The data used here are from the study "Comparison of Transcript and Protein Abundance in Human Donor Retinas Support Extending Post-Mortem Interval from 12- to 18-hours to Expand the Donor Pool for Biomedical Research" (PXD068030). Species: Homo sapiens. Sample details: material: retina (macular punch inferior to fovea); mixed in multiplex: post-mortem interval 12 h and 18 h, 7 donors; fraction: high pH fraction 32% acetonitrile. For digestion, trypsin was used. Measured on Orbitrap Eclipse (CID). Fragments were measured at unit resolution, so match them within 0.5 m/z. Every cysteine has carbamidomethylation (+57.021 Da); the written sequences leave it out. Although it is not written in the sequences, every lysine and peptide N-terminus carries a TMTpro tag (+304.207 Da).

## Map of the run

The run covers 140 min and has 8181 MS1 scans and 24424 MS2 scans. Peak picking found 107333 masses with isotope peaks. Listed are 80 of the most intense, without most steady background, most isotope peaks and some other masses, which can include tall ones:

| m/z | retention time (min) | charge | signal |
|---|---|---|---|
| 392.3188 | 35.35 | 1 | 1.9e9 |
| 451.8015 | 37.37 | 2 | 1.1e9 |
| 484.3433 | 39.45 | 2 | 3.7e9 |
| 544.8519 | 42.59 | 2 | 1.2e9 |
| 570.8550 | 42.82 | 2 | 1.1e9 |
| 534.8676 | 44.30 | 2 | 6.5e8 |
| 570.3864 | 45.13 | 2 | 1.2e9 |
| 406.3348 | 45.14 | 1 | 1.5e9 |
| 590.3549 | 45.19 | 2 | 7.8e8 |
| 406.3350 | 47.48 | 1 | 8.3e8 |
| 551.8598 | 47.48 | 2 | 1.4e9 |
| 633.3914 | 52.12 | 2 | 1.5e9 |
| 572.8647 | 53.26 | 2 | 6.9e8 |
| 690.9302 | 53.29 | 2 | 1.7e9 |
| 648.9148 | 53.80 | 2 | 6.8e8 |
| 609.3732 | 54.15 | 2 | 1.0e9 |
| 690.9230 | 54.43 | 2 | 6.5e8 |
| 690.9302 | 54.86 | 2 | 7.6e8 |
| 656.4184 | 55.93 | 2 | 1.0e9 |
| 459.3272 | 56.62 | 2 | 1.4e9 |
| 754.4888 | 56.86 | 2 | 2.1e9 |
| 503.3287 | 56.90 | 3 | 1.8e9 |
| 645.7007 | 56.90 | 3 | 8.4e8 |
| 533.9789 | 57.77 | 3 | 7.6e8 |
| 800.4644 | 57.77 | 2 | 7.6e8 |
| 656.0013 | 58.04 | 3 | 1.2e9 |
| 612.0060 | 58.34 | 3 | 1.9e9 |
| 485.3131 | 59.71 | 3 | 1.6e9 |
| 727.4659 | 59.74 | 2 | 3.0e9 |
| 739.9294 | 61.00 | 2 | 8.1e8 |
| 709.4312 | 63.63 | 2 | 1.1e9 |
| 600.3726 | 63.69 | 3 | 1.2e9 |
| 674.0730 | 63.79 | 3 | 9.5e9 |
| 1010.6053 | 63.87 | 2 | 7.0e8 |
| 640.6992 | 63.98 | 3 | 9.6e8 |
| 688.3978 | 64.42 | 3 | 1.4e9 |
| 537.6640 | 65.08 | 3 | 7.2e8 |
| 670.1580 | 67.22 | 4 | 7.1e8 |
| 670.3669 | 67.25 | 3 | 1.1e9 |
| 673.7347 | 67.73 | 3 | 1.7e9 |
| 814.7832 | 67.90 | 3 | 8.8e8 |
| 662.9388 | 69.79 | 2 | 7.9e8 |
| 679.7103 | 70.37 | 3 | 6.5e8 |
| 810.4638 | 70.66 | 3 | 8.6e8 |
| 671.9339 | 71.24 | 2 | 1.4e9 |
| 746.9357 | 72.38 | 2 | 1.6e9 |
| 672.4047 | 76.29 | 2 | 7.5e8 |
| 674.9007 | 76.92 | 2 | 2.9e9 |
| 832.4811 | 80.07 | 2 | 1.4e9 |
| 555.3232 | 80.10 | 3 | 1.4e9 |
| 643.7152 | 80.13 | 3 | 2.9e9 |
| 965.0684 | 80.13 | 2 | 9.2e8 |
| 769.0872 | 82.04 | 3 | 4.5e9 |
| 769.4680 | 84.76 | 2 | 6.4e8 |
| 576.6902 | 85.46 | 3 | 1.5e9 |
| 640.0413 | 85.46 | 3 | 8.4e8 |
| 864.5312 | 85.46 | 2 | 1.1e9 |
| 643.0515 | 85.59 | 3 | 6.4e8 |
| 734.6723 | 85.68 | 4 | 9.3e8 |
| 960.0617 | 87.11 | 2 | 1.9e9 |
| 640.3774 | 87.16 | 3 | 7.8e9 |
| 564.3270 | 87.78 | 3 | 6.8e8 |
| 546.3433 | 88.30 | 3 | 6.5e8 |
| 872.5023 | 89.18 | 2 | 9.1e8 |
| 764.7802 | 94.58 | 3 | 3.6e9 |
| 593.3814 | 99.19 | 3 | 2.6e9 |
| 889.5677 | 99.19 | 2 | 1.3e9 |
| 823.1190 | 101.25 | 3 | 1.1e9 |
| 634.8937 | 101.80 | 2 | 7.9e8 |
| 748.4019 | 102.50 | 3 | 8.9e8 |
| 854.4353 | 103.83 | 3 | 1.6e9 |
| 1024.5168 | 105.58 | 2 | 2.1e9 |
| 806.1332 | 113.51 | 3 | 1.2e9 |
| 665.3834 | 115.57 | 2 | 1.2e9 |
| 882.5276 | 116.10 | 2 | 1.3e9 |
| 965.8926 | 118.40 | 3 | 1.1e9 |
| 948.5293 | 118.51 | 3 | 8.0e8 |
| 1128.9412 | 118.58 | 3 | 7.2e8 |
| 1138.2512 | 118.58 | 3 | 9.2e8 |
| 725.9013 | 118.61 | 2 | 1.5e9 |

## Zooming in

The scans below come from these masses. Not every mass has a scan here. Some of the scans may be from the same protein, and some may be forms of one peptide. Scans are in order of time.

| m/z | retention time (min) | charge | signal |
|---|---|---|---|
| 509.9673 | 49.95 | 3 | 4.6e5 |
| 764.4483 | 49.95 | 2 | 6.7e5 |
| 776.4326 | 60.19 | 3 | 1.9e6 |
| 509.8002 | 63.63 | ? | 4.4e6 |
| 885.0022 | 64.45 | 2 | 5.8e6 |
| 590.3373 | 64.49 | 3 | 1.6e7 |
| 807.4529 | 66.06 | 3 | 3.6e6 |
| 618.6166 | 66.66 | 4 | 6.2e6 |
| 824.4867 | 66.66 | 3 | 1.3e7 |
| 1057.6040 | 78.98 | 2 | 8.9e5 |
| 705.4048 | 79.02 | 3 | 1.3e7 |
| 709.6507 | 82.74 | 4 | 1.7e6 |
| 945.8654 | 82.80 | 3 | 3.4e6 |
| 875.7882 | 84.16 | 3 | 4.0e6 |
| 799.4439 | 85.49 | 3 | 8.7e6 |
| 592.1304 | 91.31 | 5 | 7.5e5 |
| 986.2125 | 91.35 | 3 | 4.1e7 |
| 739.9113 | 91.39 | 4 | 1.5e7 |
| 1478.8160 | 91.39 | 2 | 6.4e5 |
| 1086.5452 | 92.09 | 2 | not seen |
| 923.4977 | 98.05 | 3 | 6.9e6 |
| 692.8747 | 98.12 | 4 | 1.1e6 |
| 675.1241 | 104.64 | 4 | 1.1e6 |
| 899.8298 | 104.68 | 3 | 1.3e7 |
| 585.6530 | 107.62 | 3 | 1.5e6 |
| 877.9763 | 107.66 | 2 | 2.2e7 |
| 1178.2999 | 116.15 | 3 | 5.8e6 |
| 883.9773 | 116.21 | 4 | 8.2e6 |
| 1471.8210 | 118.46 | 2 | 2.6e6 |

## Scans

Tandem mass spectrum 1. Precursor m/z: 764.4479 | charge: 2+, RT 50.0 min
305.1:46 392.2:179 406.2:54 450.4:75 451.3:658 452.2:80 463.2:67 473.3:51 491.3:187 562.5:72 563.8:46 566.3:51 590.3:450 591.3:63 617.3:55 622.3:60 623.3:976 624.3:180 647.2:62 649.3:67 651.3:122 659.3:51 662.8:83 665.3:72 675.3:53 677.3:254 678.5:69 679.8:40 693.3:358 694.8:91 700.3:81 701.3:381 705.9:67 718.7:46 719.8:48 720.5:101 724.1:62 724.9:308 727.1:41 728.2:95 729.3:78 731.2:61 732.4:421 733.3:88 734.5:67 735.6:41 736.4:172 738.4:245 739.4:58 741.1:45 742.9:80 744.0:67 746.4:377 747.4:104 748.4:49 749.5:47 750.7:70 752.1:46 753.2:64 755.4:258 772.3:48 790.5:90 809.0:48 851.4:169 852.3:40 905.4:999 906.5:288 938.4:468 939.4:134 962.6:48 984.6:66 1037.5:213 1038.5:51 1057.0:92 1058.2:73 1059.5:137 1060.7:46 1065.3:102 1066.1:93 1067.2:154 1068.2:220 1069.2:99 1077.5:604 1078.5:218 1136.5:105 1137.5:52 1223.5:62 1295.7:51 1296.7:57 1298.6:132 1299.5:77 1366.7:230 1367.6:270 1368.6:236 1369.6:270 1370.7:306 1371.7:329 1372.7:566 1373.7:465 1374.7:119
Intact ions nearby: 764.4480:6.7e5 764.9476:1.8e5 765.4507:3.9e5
Ranking:
- SVVSLDGDK (0.99)
Ions assigned: 451.3 is y1, 566.3 is y2, 623.3 is y3, 738.4 is y4, 851.4 is y5, 938.4 is y6, 1037.5 is y7, 1136.5 is y8, 392.2 is b1, 491.3 is b2, 590.3 is b3, 677.3 is b4, 790.5 is b5, 905.4 is b6, 962.6 is b7, 1077.5 is b8, 473.3 is b2-H2O, 659.3 is b4-H2O, 1059.5 is b8-H2O, 463.2 is a2, 755.4 is precursor-H2O²⁺, 452.2 is y1 iso1, 591.3 is b3 iso1, 624.3 is y3 iso1, 678.5 is b4 iso1, 739.4 is y4 iso1, 852.3 is y5 iso1, 906.5 is b6 iso1, 939.4 is y6 iso1, 1038.5 is y7 iso1, 1078.5 is b8 iso1, 1137.5 is y8 iso1

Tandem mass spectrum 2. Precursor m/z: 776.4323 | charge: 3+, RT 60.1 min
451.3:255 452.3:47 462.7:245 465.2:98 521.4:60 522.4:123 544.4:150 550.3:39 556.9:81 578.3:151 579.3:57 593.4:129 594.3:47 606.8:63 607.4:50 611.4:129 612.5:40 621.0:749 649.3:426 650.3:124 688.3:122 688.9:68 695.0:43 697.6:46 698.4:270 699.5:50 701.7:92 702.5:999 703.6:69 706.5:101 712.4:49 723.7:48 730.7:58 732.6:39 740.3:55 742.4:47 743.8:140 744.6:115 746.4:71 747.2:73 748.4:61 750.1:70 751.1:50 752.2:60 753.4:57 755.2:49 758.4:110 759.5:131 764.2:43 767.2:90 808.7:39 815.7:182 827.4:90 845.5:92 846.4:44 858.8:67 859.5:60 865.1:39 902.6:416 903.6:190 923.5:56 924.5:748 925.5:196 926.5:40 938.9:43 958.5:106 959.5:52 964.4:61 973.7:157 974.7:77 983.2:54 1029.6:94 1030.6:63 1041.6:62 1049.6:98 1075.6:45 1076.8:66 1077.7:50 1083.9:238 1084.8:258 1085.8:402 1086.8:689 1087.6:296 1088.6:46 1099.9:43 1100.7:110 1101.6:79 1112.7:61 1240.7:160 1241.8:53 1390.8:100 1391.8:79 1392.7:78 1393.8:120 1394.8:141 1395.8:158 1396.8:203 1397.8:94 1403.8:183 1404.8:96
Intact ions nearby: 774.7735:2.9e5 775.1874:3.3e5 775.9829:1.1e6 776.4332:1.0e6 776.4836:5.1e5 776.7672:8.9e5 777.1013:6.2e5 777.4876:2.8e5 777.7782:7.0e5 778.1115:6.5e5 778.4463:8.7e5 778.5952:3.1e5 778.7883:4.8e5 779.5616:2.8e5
Ranking:
- VRPWVVAQYPESCK (0.99)
Ions assigned: 451.3 is y1, 611.4 is y2, 698.4 is y3, 827.4 is y4, 924.5 is y5, 1087.6 is y6, 544.4 is y6²⁺, 1041.6 is b6, 521.4 is b6²⁺, 1112.7 is b7, 556.9 is b7²⁺, 1240.7 is b8, 621.0 is b8²⁺, 1403.8 is b9, 702.5 is b9²⁺, 815.7 is b11²⁺, 593.4 is y2-H2O, 452.3 is y1 iso1, 612.5 is y2 iso1, 699.5 is y3 iso1, 925.5 is y5 iso1, 1088.6 is y6 iso1, 1241.8 is b8 iso1, 1404.8 is b9 iso1

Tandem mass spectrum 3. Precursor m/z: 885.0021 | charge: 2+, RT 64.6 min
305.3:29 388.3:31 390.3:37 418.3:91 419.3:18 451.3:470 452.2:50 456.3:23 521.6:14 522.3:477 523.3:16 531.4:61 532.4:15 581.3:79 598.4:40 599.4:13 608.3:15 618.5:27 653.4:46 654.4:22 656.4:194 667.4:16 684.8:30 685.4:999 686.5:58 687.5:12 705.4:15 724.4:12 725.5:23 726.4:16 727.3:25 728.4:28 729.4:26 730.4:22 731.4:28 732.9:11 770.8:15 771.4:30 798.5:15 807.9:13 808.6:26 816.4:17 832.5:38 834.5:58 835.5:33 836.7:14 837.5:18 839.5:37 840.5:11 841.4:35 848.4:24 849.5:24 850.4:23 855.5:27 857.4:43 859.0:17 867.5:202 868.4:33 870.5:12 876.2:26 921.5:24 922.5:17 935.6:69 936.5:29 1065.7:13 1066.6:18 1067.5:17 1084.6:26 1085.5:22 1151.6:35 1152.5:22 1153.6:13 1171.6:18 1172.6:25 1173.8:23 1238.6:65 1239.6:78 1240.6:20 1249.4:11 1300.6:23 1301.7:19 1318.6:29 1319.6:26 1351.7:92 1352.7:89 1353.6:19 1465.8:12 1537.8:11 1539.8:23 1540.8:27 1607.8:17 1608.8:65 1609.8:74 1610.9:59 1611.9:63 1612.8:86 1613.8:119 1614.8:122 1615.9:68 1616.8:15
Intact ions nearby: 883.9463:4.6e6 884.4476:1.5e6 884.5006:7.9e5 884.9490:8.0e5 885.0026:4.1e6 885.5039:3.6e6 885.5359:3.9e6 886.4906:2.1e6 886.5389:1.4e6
Ranking:
- IISSESYSFK (0.99)
Ions assigned: 451.3 is y1, 598.4 is y2, 685.4 is y3, 848.4 is y4, 935.6 is y5, 1151.6 is y7, 1238.6 is y8, 1351.7 is y9, 418.3 is b1, 531.4 is b2, 618.5 is b3, 834.5 is b5, 921.5 is b6, 1084.6 is b7, 1171.6 is b8, 1318.6 is b9, 581.3 is y2-NH3, 1300.6 is b9-H2O, 390.3 is a1, 876.2 is precursor-H2O²⁺, 419.3 is b1 iso1, 452.2 is y1 iso1, 532.4 is b2 iso1, 599.4 is y2 iso1, 686.5 is y3 iso1, 835.5 is b5 iso1, 922.5 is b6 iso1, 936.5 is y5 iso1, 1085.5 is b7 iso1, 1152.5 is y7 iso1, 1301.7 is b9-H2O iso1, 1319.6 is b9 iso1, 1352.7 is y9 iso1

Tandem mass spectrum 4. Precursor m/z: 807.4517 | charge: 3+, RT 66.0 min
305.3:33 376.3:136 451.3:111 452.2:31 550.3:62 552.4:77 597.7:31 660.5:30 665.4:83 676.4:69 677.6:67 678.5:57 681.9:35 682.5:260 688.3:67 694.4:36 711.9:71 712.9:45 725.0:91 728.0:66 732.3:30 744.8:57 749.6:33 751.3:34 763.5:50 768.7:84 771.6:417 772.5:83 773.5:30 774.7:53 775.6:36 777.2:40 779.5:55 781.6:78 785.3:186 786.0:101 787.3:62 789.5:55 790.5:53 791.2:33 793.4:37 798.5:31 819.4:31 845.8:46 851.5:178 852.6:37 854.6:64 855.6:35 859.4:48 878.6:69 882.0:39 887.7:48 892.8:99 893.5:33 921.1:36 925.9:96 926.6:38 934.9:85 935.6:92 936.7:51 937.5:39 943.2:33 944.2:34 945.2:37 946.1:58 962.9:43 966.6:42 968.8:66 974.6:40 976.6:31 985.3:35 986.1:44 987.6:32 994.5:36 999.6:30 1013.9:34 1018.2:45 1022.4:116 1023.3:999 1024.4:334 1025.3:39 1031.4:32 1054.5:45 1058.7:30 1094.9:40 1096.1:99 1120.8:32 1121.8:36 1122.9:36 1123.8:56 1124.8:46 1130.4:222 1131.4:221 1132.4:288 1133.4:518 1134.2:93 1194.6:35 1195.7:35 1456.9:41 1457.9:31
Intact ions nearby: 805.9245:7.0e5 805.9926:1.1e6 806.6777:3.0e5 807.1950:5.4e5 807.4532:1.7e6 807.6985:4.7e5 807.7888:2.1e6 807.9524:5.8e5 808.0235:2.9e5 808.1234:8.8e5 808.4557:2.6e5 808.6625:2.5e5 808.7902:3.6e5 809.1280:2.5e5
Ranking:
- APPCEYKDWLTK (0.99)
Ions assigned: 451.3 is y1, 665.4 is y3, 851.5 is y4, 966.6 is y5, 781.6 is y7²⁺, 974.6 is y10²⁺, 1023.3 is y11²⁺, 682.5 is y11³⁺, 376.3 is b1, 859.4 is b5, 1022.4 is b6, 785.3 is b8²⁺, 878.6 is b9²⁺, 934.9 is b10²⁺, 925.9 is y9²⁺ or b10-H2O²⁺, 452.2 is y1 iso1, 852.6 is y4 iso1

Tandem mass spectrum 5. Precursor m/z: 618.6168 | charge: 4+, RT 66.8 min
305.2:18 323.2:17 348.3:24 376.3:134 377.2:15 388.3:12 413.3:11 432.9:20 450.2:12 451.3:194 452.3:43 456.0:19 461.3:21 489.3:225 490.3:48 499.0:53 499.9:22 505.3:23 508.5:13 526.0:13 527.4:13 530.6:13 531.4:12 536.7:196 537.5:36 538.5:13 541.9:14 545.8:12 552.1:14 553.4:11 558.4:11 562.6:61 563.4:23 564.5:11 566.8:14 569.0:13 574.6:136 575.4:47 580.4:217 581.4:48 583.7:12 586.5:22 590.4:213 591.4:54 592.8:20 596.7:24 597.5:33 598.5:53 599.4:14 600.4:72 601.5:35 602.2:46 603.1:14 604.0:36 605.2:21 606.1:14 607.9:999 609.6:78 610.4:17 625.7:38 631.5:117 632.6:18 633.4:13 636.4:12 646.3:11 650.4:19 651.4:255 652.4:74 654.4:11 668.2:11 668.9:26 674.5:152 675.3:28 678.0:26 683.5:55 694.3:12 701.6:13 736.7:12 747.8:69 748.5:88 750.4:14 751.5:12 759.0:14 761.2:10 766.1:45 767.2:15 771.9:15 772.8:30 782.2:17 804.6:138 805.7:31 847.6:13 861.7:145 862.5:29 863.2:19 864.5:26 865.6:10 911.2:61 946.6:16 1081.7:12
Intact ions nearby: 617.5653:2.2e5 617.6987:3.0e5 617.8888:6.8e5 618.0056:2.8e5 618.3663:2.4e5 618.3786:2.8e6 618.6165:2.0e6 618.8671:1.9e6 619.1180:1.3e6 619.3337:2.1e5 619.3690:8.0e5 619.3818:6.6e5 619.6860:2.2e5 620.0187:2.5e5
Ranking:
- KGGSWIQEINVAEK (0.99)
Ions assigned: 451.3 is y1, 580.4 is y2, 651.4 is y3, 864.5 is y5, 489.3 is y6²⁺, 683.5 is b7²⁺, 804.6 is b9²⁺, 861.7 is b10²⁺, 911.2 is b11²⁺, 607.9 is b11³⁺, 674.5 is y9²⁺ or b7-H2O²⁺, 452.3 is y1 iso1, 581.4 is y2 iso1, 652.4 is y3 iso1, 865.6 is y5 iso1

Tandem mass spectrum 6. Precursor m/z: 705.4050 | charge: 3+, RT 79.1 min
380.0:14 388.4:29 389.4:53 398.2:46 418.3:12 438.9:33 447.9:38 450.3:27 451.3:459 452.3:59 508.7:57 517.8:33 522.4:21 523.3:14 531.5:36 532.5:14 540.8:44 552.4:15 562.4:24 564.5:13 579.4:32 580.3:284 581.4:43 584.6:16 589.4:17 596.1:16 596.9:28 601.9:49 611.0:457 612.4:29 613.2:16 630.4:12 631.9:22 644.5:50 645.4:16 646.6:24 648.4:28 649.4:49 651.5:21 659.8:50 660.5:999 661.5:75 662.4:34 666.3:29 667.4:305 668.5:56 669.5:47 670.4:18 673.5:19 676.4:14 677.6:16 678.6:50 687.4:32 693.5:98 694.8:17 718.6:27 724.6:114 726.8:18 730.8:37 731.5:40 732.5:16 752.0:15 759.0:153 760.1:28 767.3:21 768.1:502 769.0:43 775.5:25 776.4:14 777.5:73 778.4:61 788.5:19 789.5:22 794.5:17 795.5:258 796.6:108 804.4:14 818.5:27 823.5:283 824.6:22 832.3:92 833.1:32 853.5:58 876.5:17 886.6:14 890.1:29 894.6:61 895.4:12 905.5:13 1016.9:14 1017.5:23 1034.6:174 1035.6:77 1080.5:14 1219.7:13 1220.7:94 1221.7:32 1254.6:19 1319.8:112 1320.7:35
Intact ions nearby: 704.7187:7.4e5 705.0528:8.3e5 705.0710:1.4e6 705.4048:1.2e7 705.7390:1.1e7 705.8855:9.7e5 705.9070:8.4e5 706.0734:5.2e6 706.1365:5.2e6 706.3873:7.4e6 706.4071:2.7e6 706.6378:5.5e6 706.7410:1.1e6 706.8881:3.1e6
Ranking:
- LLLSSSEWVQSEK (0.99)
Ions assigned: 451.3 is y1, 580.3 is y2, 667.4 is y3, 795.5 is y4, 894.6 is y5, 540.8 is y6²⁺, 644.5 is b3, 731.5 is b4, 818.5 is b5, 905.5 is b6, 1034.6 is b7, 517.8 is b7²⁺, 1220.7 is b8, 611.0 is b8²⁺, 1319.8 is b9, 660.5 is b9²⁺, 724.6 is b10²⁺, 768.1 is b11²⁺, 832.3 is b12²⁺, 562.4 is y2-H2O, 777.5 is y4-H2O, 759.0 is b11-H2O²⁺, 823.5 is b12-H2O²⁺, 452.3 is y1 iso1, 581.4 is y2 iso1, 645.4 is b3 iso1, 668.5 is y3 iso1, 732.5 is b4 iso1, 796.6 is y4 iso1, 895.4 is y5 iso1, 1035.6 is b7 iso1, 1221.7 is b8 iso1, 1320.7 is b9 iso1

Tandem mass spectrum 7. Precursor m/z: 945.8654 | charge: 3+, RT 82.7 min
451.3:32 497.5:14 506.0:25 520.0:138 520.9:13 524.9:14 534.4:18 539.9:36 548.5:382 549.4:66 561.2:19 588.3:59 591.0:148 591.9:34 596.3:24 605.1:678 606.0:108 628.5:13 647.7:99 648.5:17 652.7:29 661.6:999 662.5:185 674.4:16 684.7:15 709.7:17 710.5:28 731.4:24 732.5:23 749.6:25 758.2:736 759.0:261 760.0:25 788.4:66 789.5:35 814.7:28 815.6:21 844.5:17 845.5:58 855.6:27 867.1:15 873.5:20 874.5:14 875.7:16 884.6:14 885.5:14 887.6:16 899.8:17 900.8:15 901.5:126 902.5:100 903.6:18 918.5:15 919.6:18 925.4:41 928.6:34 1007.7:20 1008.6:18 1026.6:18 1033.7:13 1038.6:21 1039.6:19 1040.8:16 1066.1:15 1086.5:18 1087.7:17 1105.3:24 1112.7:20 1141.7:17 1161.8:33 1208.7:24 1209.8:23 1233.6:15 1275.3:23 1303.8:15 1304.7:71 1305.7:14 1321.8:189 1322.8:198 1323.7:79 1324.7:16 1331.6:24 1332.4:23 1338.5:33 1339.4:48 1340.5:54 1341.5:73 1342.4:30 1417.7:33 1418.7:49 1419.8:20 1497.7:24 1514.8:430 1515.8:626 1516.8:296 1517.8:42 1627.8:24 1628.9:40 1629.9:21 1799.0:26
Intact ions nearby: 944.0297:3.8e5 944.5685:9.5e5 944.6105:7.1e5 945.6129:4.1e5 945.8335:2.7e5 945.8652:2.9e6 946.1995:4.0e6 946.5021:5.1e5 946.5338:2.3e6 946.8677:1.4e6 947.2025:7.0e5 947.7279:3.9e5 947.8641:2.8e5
Ranking:
- QQLNIHGLLPPSFNSQEIQVLR (0.99)
Ions assigned: 1417.7 is y12, 1514.8 is y13, 758.2 is y13²⁺, 1627.8 is y14, 814.7 is y14²⁺, 788.4 is b4, 901.5 is b5, 1038.6 is b6, 520.0 is b6²⁺, 548.5 is b7²⁺, 1208.7 is b8, 605.1 is b8²⁺, 1321.8 is b9, 661.6 is b9²⁺, 1418.7 is b10, 1515.8 is b11, 1304.7 is b9-NH3, 789.5 is b4 iso1, 1209.8 is b8 iso1, 1305.7 is b9-NH3 iso1, 1419.8 is b10 iso1, 1516.8 is b11 iso1

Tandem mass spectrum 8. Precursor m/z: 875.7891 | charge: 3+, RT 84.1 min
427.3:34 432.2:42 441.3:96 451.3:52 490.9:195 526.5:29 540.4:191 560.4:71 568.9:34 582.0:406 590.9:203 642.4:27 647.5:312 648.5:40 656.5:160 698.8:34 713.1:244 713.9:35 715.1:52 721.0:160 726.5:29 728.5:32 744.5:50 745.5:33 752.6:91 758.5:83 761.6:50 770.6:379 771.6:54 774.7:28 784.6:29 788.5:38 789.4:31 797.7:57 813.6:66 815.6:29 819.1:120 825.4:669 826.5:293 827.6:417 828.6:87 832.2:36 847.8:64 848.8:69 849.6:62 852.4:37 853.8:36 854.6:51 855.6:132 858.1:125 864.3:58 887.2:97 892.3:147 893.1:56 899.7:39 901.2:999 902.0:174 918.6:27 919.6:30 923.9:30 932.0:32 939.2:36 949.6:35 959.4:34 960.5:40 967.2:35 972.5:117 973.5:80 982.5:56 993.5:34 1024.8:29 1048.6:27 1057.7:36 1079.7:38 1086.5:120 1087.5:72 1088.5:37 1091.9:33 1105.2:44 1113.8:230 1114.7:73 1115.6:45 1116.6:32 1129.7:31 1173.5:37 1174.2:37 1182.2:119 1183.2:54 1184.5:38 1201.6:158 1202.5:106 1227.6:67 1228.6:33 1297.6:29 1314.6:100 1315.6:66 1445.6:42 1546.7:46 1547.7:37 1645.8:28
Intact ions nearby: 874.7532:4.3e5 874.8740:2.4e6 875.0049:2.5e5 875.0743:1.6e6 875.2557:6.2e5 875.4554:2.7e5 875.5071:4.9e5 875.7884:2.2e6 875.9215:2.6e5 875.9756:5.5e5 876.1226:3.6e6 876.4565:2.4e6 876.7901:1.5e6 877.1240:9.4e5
Ranking:
- AALPSHVVTMLDNFPTNLHPM[Oxidation] (0.80)
- AALPSHVVTMLDNFPTNLHP[Oxidation]M (0.15)
Ions assigned, taking the likeliest candidate: 728.5 is y6, 825.4 is y7, 972.5 is y8, 1086.5 is y9, 1201.6 is y10, 1314.6 is y11, 1445.6 is y12, 1546.7 is y13, 1645.8 is y14, 560.4 is b3, 744.5 is b5, 441.3 is b6²⁺, 490.9 is b7²⁺, 1079.7 is b8, 540.4 is b8²⁺, 590.9 is b9²⁺, 656.5 is b10²⁺, 713.1 is b11²⁺, 770.6 is b12²⁺, 827.6 is b13²⁺, 901.2 is b14²⁺, 949.6 is b15²⁺, 1113.8 is b18²⁺, 1182.2 is b19²⁺, 1297.6 is y11-NH3, 726.5 is b5-H2O, 582.0 is b9-H2O²⁺, 647.5 is b10-H2O²⁺, 892.3 is b14-H2O²⁺ or b14-NH3²⁺, 826.5 is y7 iso1, 973.5 is y8 iso1, 1087.5 is y9 iso1, 1202.5 is y10 iso1, 1315.6 is y11 iso1, 1547.7 is y13 iso1

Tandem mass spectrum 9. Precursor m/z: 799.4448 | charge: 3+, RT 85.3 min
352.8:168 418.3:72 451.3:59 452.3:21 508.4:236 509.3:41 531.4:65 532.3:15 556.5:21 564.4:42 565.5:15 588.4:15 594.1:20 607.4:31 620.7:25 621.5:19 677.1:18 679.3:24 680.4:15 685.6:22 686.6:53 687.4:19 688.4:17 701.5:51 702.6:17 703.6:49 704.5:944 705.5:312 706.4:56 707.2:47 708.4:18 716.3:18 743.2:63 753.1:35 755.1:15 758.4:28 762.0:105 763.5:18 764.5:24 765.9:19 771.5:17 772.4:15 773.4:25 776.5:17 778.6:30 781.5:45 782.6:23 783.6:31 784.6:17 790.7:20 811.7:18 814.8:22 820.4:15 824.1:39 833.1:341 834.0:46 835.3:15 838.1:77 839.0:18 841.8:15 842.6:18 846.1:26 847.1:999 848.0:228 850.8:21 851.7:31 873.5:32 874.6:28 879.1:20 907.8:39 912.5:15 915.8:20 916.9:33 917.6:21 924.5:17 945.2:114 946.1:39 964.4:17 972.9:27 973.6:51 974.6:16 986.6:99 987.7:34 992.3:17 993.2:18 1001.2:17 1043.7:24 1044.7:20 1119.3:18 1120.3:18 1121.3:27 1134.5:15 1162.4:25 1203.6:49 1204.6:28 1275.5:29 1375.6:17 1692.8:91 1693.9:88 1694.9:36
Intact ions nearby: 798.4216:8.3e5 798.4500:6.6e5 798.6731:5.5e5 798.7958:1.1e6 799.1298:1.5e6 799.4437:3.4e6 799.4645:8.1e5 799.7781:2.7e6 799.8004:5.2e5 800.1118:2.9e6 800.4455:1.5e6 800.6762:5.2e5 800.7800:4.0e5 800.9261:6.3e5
Ranking:
- ILGLGDLGCN[Deamidated]GM[Oxidation]GIPVGK (0.95)
Ions assigned: 451.3 is y1, 508.4 is y2, 607.4 is y3, 704.5 is y4, 352.8 is y4²⁺, 418.3 is b1, 531.4 is b2, 701.5 is b4, 758.4 is b5, 873.5 is b6, 986.6 is b7, 1043.7 is b8, 1203.6 is b9, 762.0 is b12²⁺, 1692.8 is b14, 847.1 is b14²⁺, 945.2 is b16²⁺, 973.6 is b17²⁺, 781.5 is b13-H2O²⁺, 452.3 is y1 iso1, 509.3 is y2 iso1, 532.3 is b2 iso1, 702.6 is b4 iso1, 705.5 is y4 iso1, 987.7 is b7 iso1, 1204.6 is b9 iso1, 1693.9 is b14 iso1

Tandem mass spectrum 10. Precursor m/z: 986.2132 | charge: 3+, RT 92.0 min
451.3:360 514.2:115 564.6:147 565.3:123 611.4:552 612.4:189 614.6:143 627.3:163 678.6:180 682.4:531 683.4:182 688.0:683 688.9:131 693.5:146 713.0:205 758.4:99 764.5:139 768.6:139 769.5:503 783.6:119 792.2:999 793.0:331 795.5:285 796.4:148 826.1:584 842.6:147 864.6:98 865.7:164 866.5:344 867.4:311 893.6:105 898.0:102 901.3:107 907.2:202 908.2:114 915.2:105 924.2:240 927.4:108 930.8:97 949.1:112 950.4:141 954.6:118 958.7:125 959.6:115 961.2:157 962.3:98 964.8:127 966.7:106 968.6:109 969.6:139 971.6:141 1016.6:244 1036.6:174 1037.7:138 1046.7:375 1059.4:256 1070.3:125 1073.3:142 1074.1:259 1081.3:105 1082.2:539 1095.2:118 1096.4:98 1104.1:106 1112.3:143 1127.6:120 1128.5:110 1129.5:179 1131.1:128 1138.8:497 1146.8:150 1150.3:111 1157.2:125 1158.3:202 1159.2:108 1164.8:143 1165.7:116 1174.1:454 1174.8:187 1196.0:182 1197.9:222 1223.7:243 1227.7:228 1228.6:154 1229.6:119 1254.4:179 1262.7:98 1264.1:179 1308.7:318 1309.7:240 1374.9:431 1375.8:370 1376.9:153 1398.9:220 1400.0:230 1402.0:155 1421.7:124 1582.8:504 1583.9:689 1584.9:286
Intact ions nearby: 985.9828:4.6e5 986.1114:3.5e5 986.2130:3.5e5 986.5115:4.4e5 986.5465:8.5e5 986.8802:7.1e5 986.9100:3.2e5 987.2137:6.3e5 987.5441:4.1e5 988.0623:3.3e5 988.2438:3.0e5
Ranking:
- NFYGGN[Deamidated]GIVGAQVPLGAGIALACK (0.85)
- N[Deamidated]FYGGNGIVGAQVPLGAGIALACK (0.15)
Ions assigned, taking the likeliest candidate: 451.3 is y1, 611.4 is y2, 682.4 is y3, 795.5 is y4, 866.5 is y5, 1036.6 is y7, 1374.9 is y11, 688.0 is y11²⁺, 865.7 is y15²⁺, 915.2 is y16²⁺, 971.6 is y17²⁺, 1227.7 is b9, 1582.8 is b13, 792.2 is b13²⁺, 961.2 is b17²⁺, 1174.1 is b22²⁺, 1164.8 is y9 or b22-H2O²⁺, 612.4 is y2 iso1, 683.4 is y3 iso1, 796.4 is y4 iso1, 1037.7 is y7 iso1, 1228.6 is b9 iso1, 1375.8 is y11 iso1

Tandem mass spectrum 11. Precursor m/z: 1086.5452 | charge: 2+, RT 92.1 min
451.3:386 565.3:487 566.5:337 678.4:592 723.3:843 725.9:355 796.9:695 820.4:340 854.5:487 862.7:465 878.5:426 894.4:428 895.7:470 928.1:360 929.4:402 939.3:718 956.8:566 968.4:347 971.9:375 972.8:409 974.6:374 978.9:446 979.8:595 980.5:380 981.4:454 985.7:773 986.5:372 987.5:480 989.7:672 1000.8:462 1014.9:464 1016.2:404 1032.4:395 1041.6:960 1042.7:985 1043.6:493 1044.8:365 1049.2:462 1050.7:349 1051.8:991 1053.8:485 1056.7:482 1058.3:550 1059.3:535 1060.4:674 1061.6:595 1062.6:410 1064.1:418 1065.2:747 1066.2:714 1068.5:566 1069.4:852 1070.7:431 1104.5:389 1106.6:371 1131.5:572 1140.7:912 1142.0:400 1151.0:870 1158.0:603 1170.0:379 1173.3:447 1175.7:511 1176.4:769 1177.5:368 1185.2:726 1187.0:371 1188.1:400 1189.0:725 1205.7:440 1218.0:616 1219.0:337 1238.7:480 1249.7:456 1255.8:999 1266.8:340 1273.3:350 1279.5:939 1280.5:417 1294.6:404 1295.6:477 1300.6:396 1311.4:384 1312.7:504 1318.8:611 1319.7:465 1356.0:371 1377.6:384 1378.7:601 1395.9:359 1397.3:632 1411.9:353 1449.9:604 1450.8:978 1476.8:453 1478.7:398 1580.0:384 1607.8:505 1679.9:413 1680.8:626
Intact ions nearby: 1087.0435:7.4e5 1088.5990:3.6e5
Ranking:
- GMTEMNYYTVLFGVSR (0.99)
Ions assigned: 565.3 is y5, 678.4 is y6, 878.5 is y8, 1041.6 is y9, 1318.8 is y11, 1449.9 is y12, 1679.9 is y14, 723.3 is b4, 854.5 is b5, 968.4 is b6, 1131.5 is b7, 1294.6 is b8, 1607.8 is b11, 1319.7 is y11 iso1

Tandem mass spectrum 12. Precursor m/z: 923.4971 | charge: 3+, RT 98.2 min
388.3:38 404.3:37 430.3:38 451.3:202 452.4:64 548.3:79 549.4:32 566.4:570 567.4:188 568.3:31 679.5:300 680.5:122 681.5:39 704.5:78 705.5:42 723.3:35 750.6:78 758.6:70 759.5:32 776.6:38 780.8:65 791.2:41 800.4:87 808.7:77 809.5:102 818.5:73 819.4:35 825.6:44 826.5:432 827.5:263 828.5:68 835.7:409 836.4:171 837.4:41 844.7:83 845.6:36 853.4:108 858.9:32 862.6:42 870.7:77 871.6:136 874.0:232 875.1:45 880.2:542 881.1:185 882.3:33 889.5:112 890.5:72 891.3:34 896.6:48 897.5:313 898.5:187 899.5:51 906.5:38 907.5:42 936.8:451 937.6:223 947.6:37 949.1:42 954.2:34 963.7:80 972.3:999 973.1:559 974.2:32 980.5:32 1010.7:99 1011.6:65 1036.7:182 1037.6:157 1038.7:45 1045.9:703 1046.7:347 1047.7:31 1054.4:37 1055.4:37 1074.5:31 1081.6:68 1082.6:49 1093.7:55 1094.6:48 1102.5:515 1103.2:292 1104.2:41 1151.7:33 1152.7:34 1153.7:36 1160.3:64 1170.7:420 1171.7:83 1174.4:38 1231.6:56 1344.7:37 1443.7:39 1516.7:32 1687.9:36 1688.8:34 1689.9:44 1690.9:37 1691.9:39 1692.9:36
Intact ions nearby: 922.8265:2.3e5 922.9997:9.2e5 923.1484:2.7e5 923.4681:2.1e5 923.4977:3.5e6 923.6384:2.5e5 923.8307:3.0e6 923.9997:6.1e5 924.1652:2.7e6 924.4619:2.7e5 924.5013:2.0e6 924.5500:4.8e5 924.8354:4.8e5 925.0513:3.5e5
Ranking:
- SQALNAFGSGDYTAAIAFLDK (0.99)
Ions assigned: 451.3 is y1, 566.4 is y2, 679.5 is y3, 826.5 is y4, 897.5 is y5, 1010.7 is y6, 1081.6 is y7, 1152.7 is y8, 704.5 is b4, 818.5 is b5, 889.5 is b6, 1093.7 is b8, 1687.9 is b14, 844.7 is b14²⁺, 880.2 is b15²⁺, 936.8 is b16²⁺, 972.3 is b17²⁺, 1045.9 is b18²⁺, 1102.5 is b19²⁺, 548.3 is y2-H2O, 871.6 is b6-H2O, 835.7 is b14-H2O²⁺, 1036.7 is b7 or b18-H2O²⁺, 452.4 is y1 iso1, 567.4 is y2 iso1, 680.5 is y3 iso1, 705.5 is b4 iso1, 819.4 is b5 iso1, 827.5 is y4 iso1, 890.5 is b6 iso1, 898.5 is y5 iso1, 1011.6 is y6 iso1, 1082.6 is y7 iso1, 1094.6 is b8 iso1, 1688.8 is b14 iso1

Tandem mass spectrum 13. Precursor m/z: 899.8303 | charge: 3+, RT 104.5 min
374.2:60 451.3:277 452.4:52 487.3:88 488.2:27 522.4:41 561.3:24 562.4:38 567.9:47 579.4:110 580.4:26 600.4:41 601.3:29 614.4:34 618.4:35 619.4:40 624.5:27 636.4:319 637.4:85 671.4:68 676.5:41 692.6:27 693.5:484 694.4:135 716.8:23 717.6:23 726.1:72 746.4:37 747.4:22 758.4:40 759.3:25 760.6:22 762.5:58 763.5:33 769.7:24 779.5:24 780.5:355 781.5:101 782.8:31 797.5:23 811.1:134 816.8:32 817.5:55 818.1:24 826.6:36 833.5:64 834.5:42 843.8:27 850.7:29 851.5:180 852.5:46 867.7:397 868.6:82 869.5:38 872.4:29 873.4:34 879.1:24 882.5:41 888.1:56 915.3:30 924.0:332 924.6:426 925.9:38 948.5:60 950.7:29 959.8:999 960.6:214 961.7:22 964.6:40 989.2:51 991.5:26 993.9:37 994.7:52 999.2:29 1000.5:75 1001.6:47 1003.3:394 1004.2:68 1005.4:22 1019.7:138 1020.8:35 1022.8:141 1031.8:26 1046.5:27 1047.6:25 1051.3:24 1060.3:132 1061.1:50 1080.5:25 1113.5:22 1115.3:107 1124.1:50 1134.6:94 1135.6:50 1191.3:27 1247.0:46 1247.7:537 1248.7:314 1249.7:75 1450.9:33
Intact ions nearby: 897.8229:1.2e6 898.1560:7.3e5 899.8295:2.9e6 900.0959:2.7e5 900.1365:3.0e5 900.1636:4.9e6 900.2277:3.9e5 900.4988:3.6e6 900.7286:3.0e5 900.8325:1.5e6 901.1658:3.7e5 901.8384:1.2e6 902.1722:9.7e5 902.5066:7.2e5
Ranking:
- EALQSDWLPFELLASGGQK (0.99)
Ions assigned: 451.3 is y1, 579.4 is y2, 636.4 is y3, 693.5 is y4, 780.5 is y5, 851.5 is y6, 964.6 is y7, 1450.9 is y11, 948.5 is b6, 1134.6 is b7, 1247.7 is b8, 811.1 is b11²⁺, 867.7 is b12²⁺, 924.0 is b13²⁺, 959.8 is b14²⁺, 1003.3 is b15²⁺, 1060.3 is b17²⁺, 562.4 is y2-NH3, 619.4 is y3-NH3, 762.5 is y5-H2O, 487.3 is b2-H2O, 600.4 is b3-H2O, 1022.8 is b16-H2O²⁺, 1115.3 is b18-H2O²⁺, 452.4 is y1 iso1, 488.2 is b2-H2O iso1, 580.4 is y2 iso1, 637.4 is y3 iso1, 694.4 is y4 iso1, 781.5 is y5 iso1, 852.5 is y6 iso1, 1135.6 is b7 iso1, 1248.7 is b8 iso1

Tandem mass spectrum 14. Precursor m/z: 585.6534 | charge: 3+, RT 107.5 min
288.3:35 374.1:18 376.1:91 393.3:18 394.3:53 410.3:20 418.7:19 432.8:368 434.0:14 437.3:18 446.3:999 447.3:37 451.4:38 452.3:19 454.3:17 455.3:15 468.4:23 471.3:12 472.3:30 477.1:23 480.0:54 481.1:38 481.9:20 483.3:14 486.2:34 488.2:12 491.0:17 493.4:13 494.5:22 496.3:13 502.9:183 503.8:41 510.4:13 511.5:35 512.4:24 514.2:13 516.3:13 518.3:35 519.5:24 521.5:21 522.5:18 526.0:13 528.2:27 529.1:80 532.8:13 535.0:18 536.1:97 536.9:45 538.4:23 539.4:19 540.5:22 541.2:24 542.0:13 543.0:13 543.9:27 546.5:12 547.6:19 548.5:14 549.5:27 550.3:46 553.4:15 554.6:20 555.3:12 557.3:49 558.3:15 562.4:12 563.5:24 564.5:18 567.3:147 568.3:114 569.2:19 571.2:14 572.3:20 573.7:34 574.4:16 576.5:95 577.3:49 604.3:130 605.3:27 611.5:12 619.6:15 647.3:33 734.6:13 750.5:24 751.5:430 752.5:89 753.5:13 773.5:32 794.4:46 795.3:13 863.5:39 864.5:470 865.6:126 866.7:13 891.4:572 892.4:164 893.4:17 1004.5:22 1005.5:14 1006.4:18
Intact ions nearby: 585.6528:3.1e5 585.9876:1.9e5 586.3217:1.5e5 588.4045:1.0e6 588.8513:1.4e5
Ranking:
- WLFLPFEDDLR (0.99)
Ions assigned: 288.3 is y2, 518.3 is y4, 647.3 is y5, 794.4 is y6, 891.4 is y7, 446.3 is y7²⁺, 1004.5 is y8, 502.9 is y8²⁺, 576.5 is y9²⁺, 604.3 is b2, 751.5 is b3, 864.5 is b4, 432.8 is b4²⁺, 567.3 is y9-H2O²⁺, 605.3 is b2 iso1, 752.5 is b3 iso1, 795.3 is y6 iso1, 865.6 is b4 iso1, 892.4 is y7 iso1, 1005.5 is y8 iso1

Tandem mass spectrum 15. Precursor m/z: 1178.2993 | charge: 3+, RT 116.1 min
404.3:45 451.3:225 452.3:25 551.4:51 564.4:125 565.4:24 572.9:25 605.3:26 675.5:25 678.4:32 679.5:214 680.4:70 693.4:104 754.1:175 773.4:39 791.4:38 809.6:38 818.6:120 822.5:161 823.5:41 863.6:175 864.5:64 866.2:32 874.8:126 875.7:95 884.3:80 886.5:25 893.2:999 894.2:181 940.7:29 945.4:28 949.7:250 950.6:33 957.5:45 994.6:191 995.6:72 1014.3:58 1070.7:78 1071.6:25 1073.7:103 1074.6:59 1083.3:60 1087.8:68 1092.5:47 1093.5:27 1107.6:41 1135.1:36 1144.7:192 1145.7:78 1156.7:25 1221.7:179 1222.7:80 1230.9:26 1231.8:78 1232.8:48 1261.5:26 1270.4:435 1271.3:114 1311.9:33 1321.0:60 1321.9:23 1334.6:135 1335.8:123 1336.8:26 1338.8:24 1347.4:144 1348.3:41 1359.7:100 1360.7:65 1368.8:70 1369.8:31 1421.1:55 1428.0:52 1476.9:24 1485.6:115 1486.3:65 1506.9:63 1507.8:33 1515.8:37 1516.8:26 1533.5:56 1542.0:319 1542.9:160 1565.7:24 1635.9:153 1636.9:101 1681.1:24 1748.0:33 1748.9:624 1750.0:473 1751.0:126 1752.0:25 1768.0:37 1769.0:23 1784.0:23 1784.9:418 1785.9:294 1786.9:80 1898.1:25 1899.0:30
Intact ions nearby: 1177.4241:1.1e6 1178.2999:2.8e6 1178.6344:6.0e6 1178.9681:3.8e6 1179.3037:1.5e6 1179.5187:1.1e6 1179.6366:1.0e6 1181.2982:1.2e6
Ranking:
- VFQPSPLASQFELPGDFFNLTAEEIK (0.99)
Ions assigned: 451.3 is y1, 564.4 is y2, 693.4 is y3, 822.5 is y4, 994.6 is y6, 1107.6 is y7, 1221.7 is y8, 1368.8 is y9, 1515.8 is y10, 1784.9 is y13, 893.2 is y13²⁺, 1898.1 is y14, 949.7 is y14²⁺, 1087.8 is y16²⁺, 1230.9 is y19²⁺, 404.3 is b1, 551.4 is b2, 679.5 is b3, 863.6 is b5, 1073.7 is b7, 1144.7 is b8, 1231.8 is b9, 1359.7 is b10, 1506.9 is b11, 754.1 is b11²⁺, 1635.9 is b12, 818.6 is b12²⁺, 1748.9 is b13, 874.8 is b13²⁺, 1083.3 is b17²⁺, 1156.7 is b18²⁺, 1270.4 is b20²⁺, 1485.6 is b24²⁺, 1542.0 is b25²⁺, 675.5 is y3-H2O, 1768.0 is y13-NH3, 1347.4 is b22-H2O²⁺, 452.3 is y1 iso1, 565.4 is y2 iso1, 680.4 is b3 iso1, 823.5 is y4 iso1, 864.5 is b5 iso1, 995.6 is y6 iso1, 1074.6 is b7 iso1, 1145.7 is b8 iso1, 1222.7 is y8 iso1, 1232.8 is b9 iso1, 1360.7 is b10 iso1, 1369.8 is y9 iso1, 1507.8 is b11 iso1, 1516.8 is y10 iso1, 1636.9 is b12 iso1, 1750.0 is b13 iso1, 1769.0 is y13-NH3 iso1, 1785.9 is y13 iso1, 1899.0 is y14 iso1

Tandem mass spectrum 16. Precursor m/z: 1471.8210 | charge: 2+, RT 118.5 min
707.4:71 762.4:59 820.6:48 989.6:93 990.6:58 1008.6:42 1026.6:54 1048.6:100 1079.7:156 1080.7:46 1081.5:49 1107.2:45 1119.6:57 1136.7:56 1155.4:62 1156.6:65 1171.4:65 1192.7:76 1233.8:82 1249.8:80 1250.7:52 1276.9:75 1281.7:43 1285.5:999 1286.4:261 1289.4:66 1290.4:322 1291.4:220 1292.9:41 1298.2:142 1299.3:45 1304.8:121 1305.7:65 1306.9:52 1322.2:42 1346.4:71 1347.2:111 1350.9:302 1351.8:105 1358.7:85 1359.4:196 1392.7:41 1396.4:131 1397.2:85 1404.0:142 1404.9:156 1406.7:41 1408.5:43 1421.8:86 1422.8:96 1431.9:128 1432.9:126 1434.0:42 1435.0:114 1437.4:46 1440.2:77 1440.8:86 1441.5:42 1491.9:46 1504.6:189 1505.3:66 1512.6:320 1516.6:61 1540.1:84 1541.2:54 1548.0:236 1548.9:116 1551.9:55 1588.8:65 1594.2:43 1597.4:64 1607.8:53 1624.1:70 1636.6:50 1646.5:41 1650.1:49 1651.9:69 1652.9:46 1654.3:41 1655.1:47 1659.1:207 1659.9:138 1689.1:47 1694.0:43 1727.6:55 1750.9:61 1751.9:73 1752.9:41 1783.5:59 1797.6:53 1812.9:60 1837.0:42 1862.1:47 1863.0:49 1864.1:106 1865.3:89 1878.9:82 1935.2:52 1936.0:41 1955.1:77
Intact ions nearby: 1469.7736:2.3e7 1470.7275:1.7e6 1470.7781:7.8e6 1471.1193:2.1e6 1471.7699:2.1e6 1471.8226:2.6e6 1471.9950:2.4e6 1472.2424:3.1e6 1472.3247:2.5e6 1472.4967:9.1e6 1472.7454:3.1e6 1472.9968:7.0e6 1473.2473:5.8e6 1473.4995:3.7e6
Ranking:
- QITDNIFLTTAEVIAQQVSDK (0.99)
Ions assigned: 1008.6 is y6, 1079.7 is y7, 1192.7 is y8, 1491.9 is y11, 1694.0 is y13, 762.4 is b4, 989.6 is b6, 1136.7 is b7, 1249.8 is b8, 1350.9 is b9, 1651.9 is b12, 1750.9 is b13, 1864.1 is b14, 1935.2 is b15, 1119.6 is b7-NH3, 1080.7 is y7 iso1, 1250.7 is b8 iso1, 1351.8 is b9 iso1, 1652.9 is b12 iso1, 1751.9 is b13 iso1, 1865.3 is b14 iso1

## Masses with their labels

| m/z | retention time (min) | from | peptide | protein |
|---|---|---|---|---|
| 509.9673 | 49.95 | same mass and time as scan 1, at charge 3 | SVVSLDGDK | FABP7 |
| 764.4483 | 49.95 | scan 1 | SVVSLDGDK | FABP7 |
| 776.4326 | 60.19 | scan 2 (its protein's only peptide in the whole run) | VRPWVVAQYPESCK | ZSCAN18 (rests on one peptide) |
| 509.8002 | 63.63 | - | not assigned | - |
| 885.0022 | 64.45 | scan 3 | IISSESYSFK | PRKDC |
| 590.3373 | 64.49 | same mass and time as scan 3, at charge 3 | IISSESYSFK | PRKDC |
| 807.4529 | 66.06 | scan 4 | APPCEYKDWLTK | PRKDC |
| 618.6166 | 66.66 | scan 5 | KGGSWIQEINVAEK | PRKDC |
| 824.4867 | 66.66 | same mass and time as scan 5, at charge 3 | KGGSWIQEINVAEK | PRKDC |
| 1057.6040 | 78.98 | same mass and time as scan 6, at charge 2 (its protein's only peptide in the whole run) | LLLSSSEWVQSEK | MLYCD (rests on one peptide) |
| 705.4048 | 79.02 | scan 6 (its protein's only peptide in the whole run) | LLLSSSEWVQSEK | MLYCD (rests on one peptide) |
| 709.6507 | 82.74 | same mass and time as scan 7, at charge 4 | QQLNIHGLLPPSFNSQEIQVLR | ME1 |
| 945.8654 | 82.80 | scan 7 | QQLNIHGLLPPSFNSQEIQVLR | ME1 |
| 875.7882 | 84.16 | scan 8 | AALPSHVVTMLDNFPTNLHPM[Oxidation] (site uncertain) | CS |
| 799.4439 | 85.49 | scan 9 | ILGLGDLGCN[Deamidated]GM[Oxidation]GIPVGK | ME1 |
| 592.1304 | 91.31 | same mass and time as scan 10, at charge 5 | NFYGGN[Deamidated]GIVGAQVPLGAGIALACK (site uncertain) | PDHA1 |
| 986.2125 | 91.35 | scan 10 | NFYGGN[Deamidated]GIVGAQVPLGAGIALACK (site uncertain) | PDHA1 |
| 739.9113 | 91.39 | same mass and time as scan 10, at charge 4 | NFYGGN[Deamidated]GIVGAQVPLGAGIALACK (site uncertain) | PDHA1 |
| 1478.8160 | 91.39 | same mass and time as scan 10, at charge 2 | NFYGGN[Deamidated]GIVGAQVPLGAGIALACK (site uncertain) | PDHA1 |
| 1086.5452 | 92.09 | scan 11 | GMTEMNYYTVLFGVSR | CS |
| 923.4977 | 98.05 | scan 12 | SQALNAFGSGDYTAAIAFLDK | DNAJC3 |
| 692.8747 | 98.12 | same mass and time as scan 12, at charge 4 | SQALNAFGSGDYTAAIAFLDK | DNAJC3 |
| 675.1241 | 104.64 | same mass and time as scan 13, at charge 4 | EALQSDWLPFELLASGGQK | UBXN6 |
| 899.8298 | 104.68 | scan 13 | EALQSDWLPFELLASGGQK | UBXN6 |
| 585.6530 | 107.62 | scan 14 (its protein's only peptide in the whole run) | WLFLPFEDDLR | NXNL1 (rests on one peptide) |
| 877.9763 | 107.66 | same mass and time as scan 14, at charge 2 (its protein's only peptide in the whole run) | WLFLPFEDDLR | NXNL1 (rests on one peptide) |
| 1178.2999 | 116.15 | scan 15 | VFQPSPLASQFELPGDFFNLTAEEIK | UBXN6 |
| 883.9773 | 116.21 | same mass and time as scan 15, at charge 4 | VFQPSPLASQFELPGDFFNLTAEEIK | UBXN6 |
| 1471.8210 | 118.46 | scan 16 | QITDNIFLTTAEVIAQQVSDK | ME1 |

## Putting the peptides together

- Scans 3, 4 and 5: 3 peptides of DNA-dependent protein kinase catalytic subunit (PRKDC, P78527). These scans cover residues 3534-3543, 3834-3845 and 4023-4036 of its 4128 residues.
- Scans 7, 9 and 16: 3 peptides of NADP-dependent malic enzyme (ME1, P48163). These scans cover residues 36-57, 156-173 and 472-492 of its 572 residues.
- Scans 8 and 11: 2 peptides of Citrate synthase, mitochondrial (CS, O75390). These scans cover residues 145-165 and 413-428 of its 466 residues.
- Scans 13 and 15: 2 peptides of UBX domain-containing protein 6 (UBXN6, Q9BZV1). These scans cover residues 276-301 and 368-386 of its 441 residues.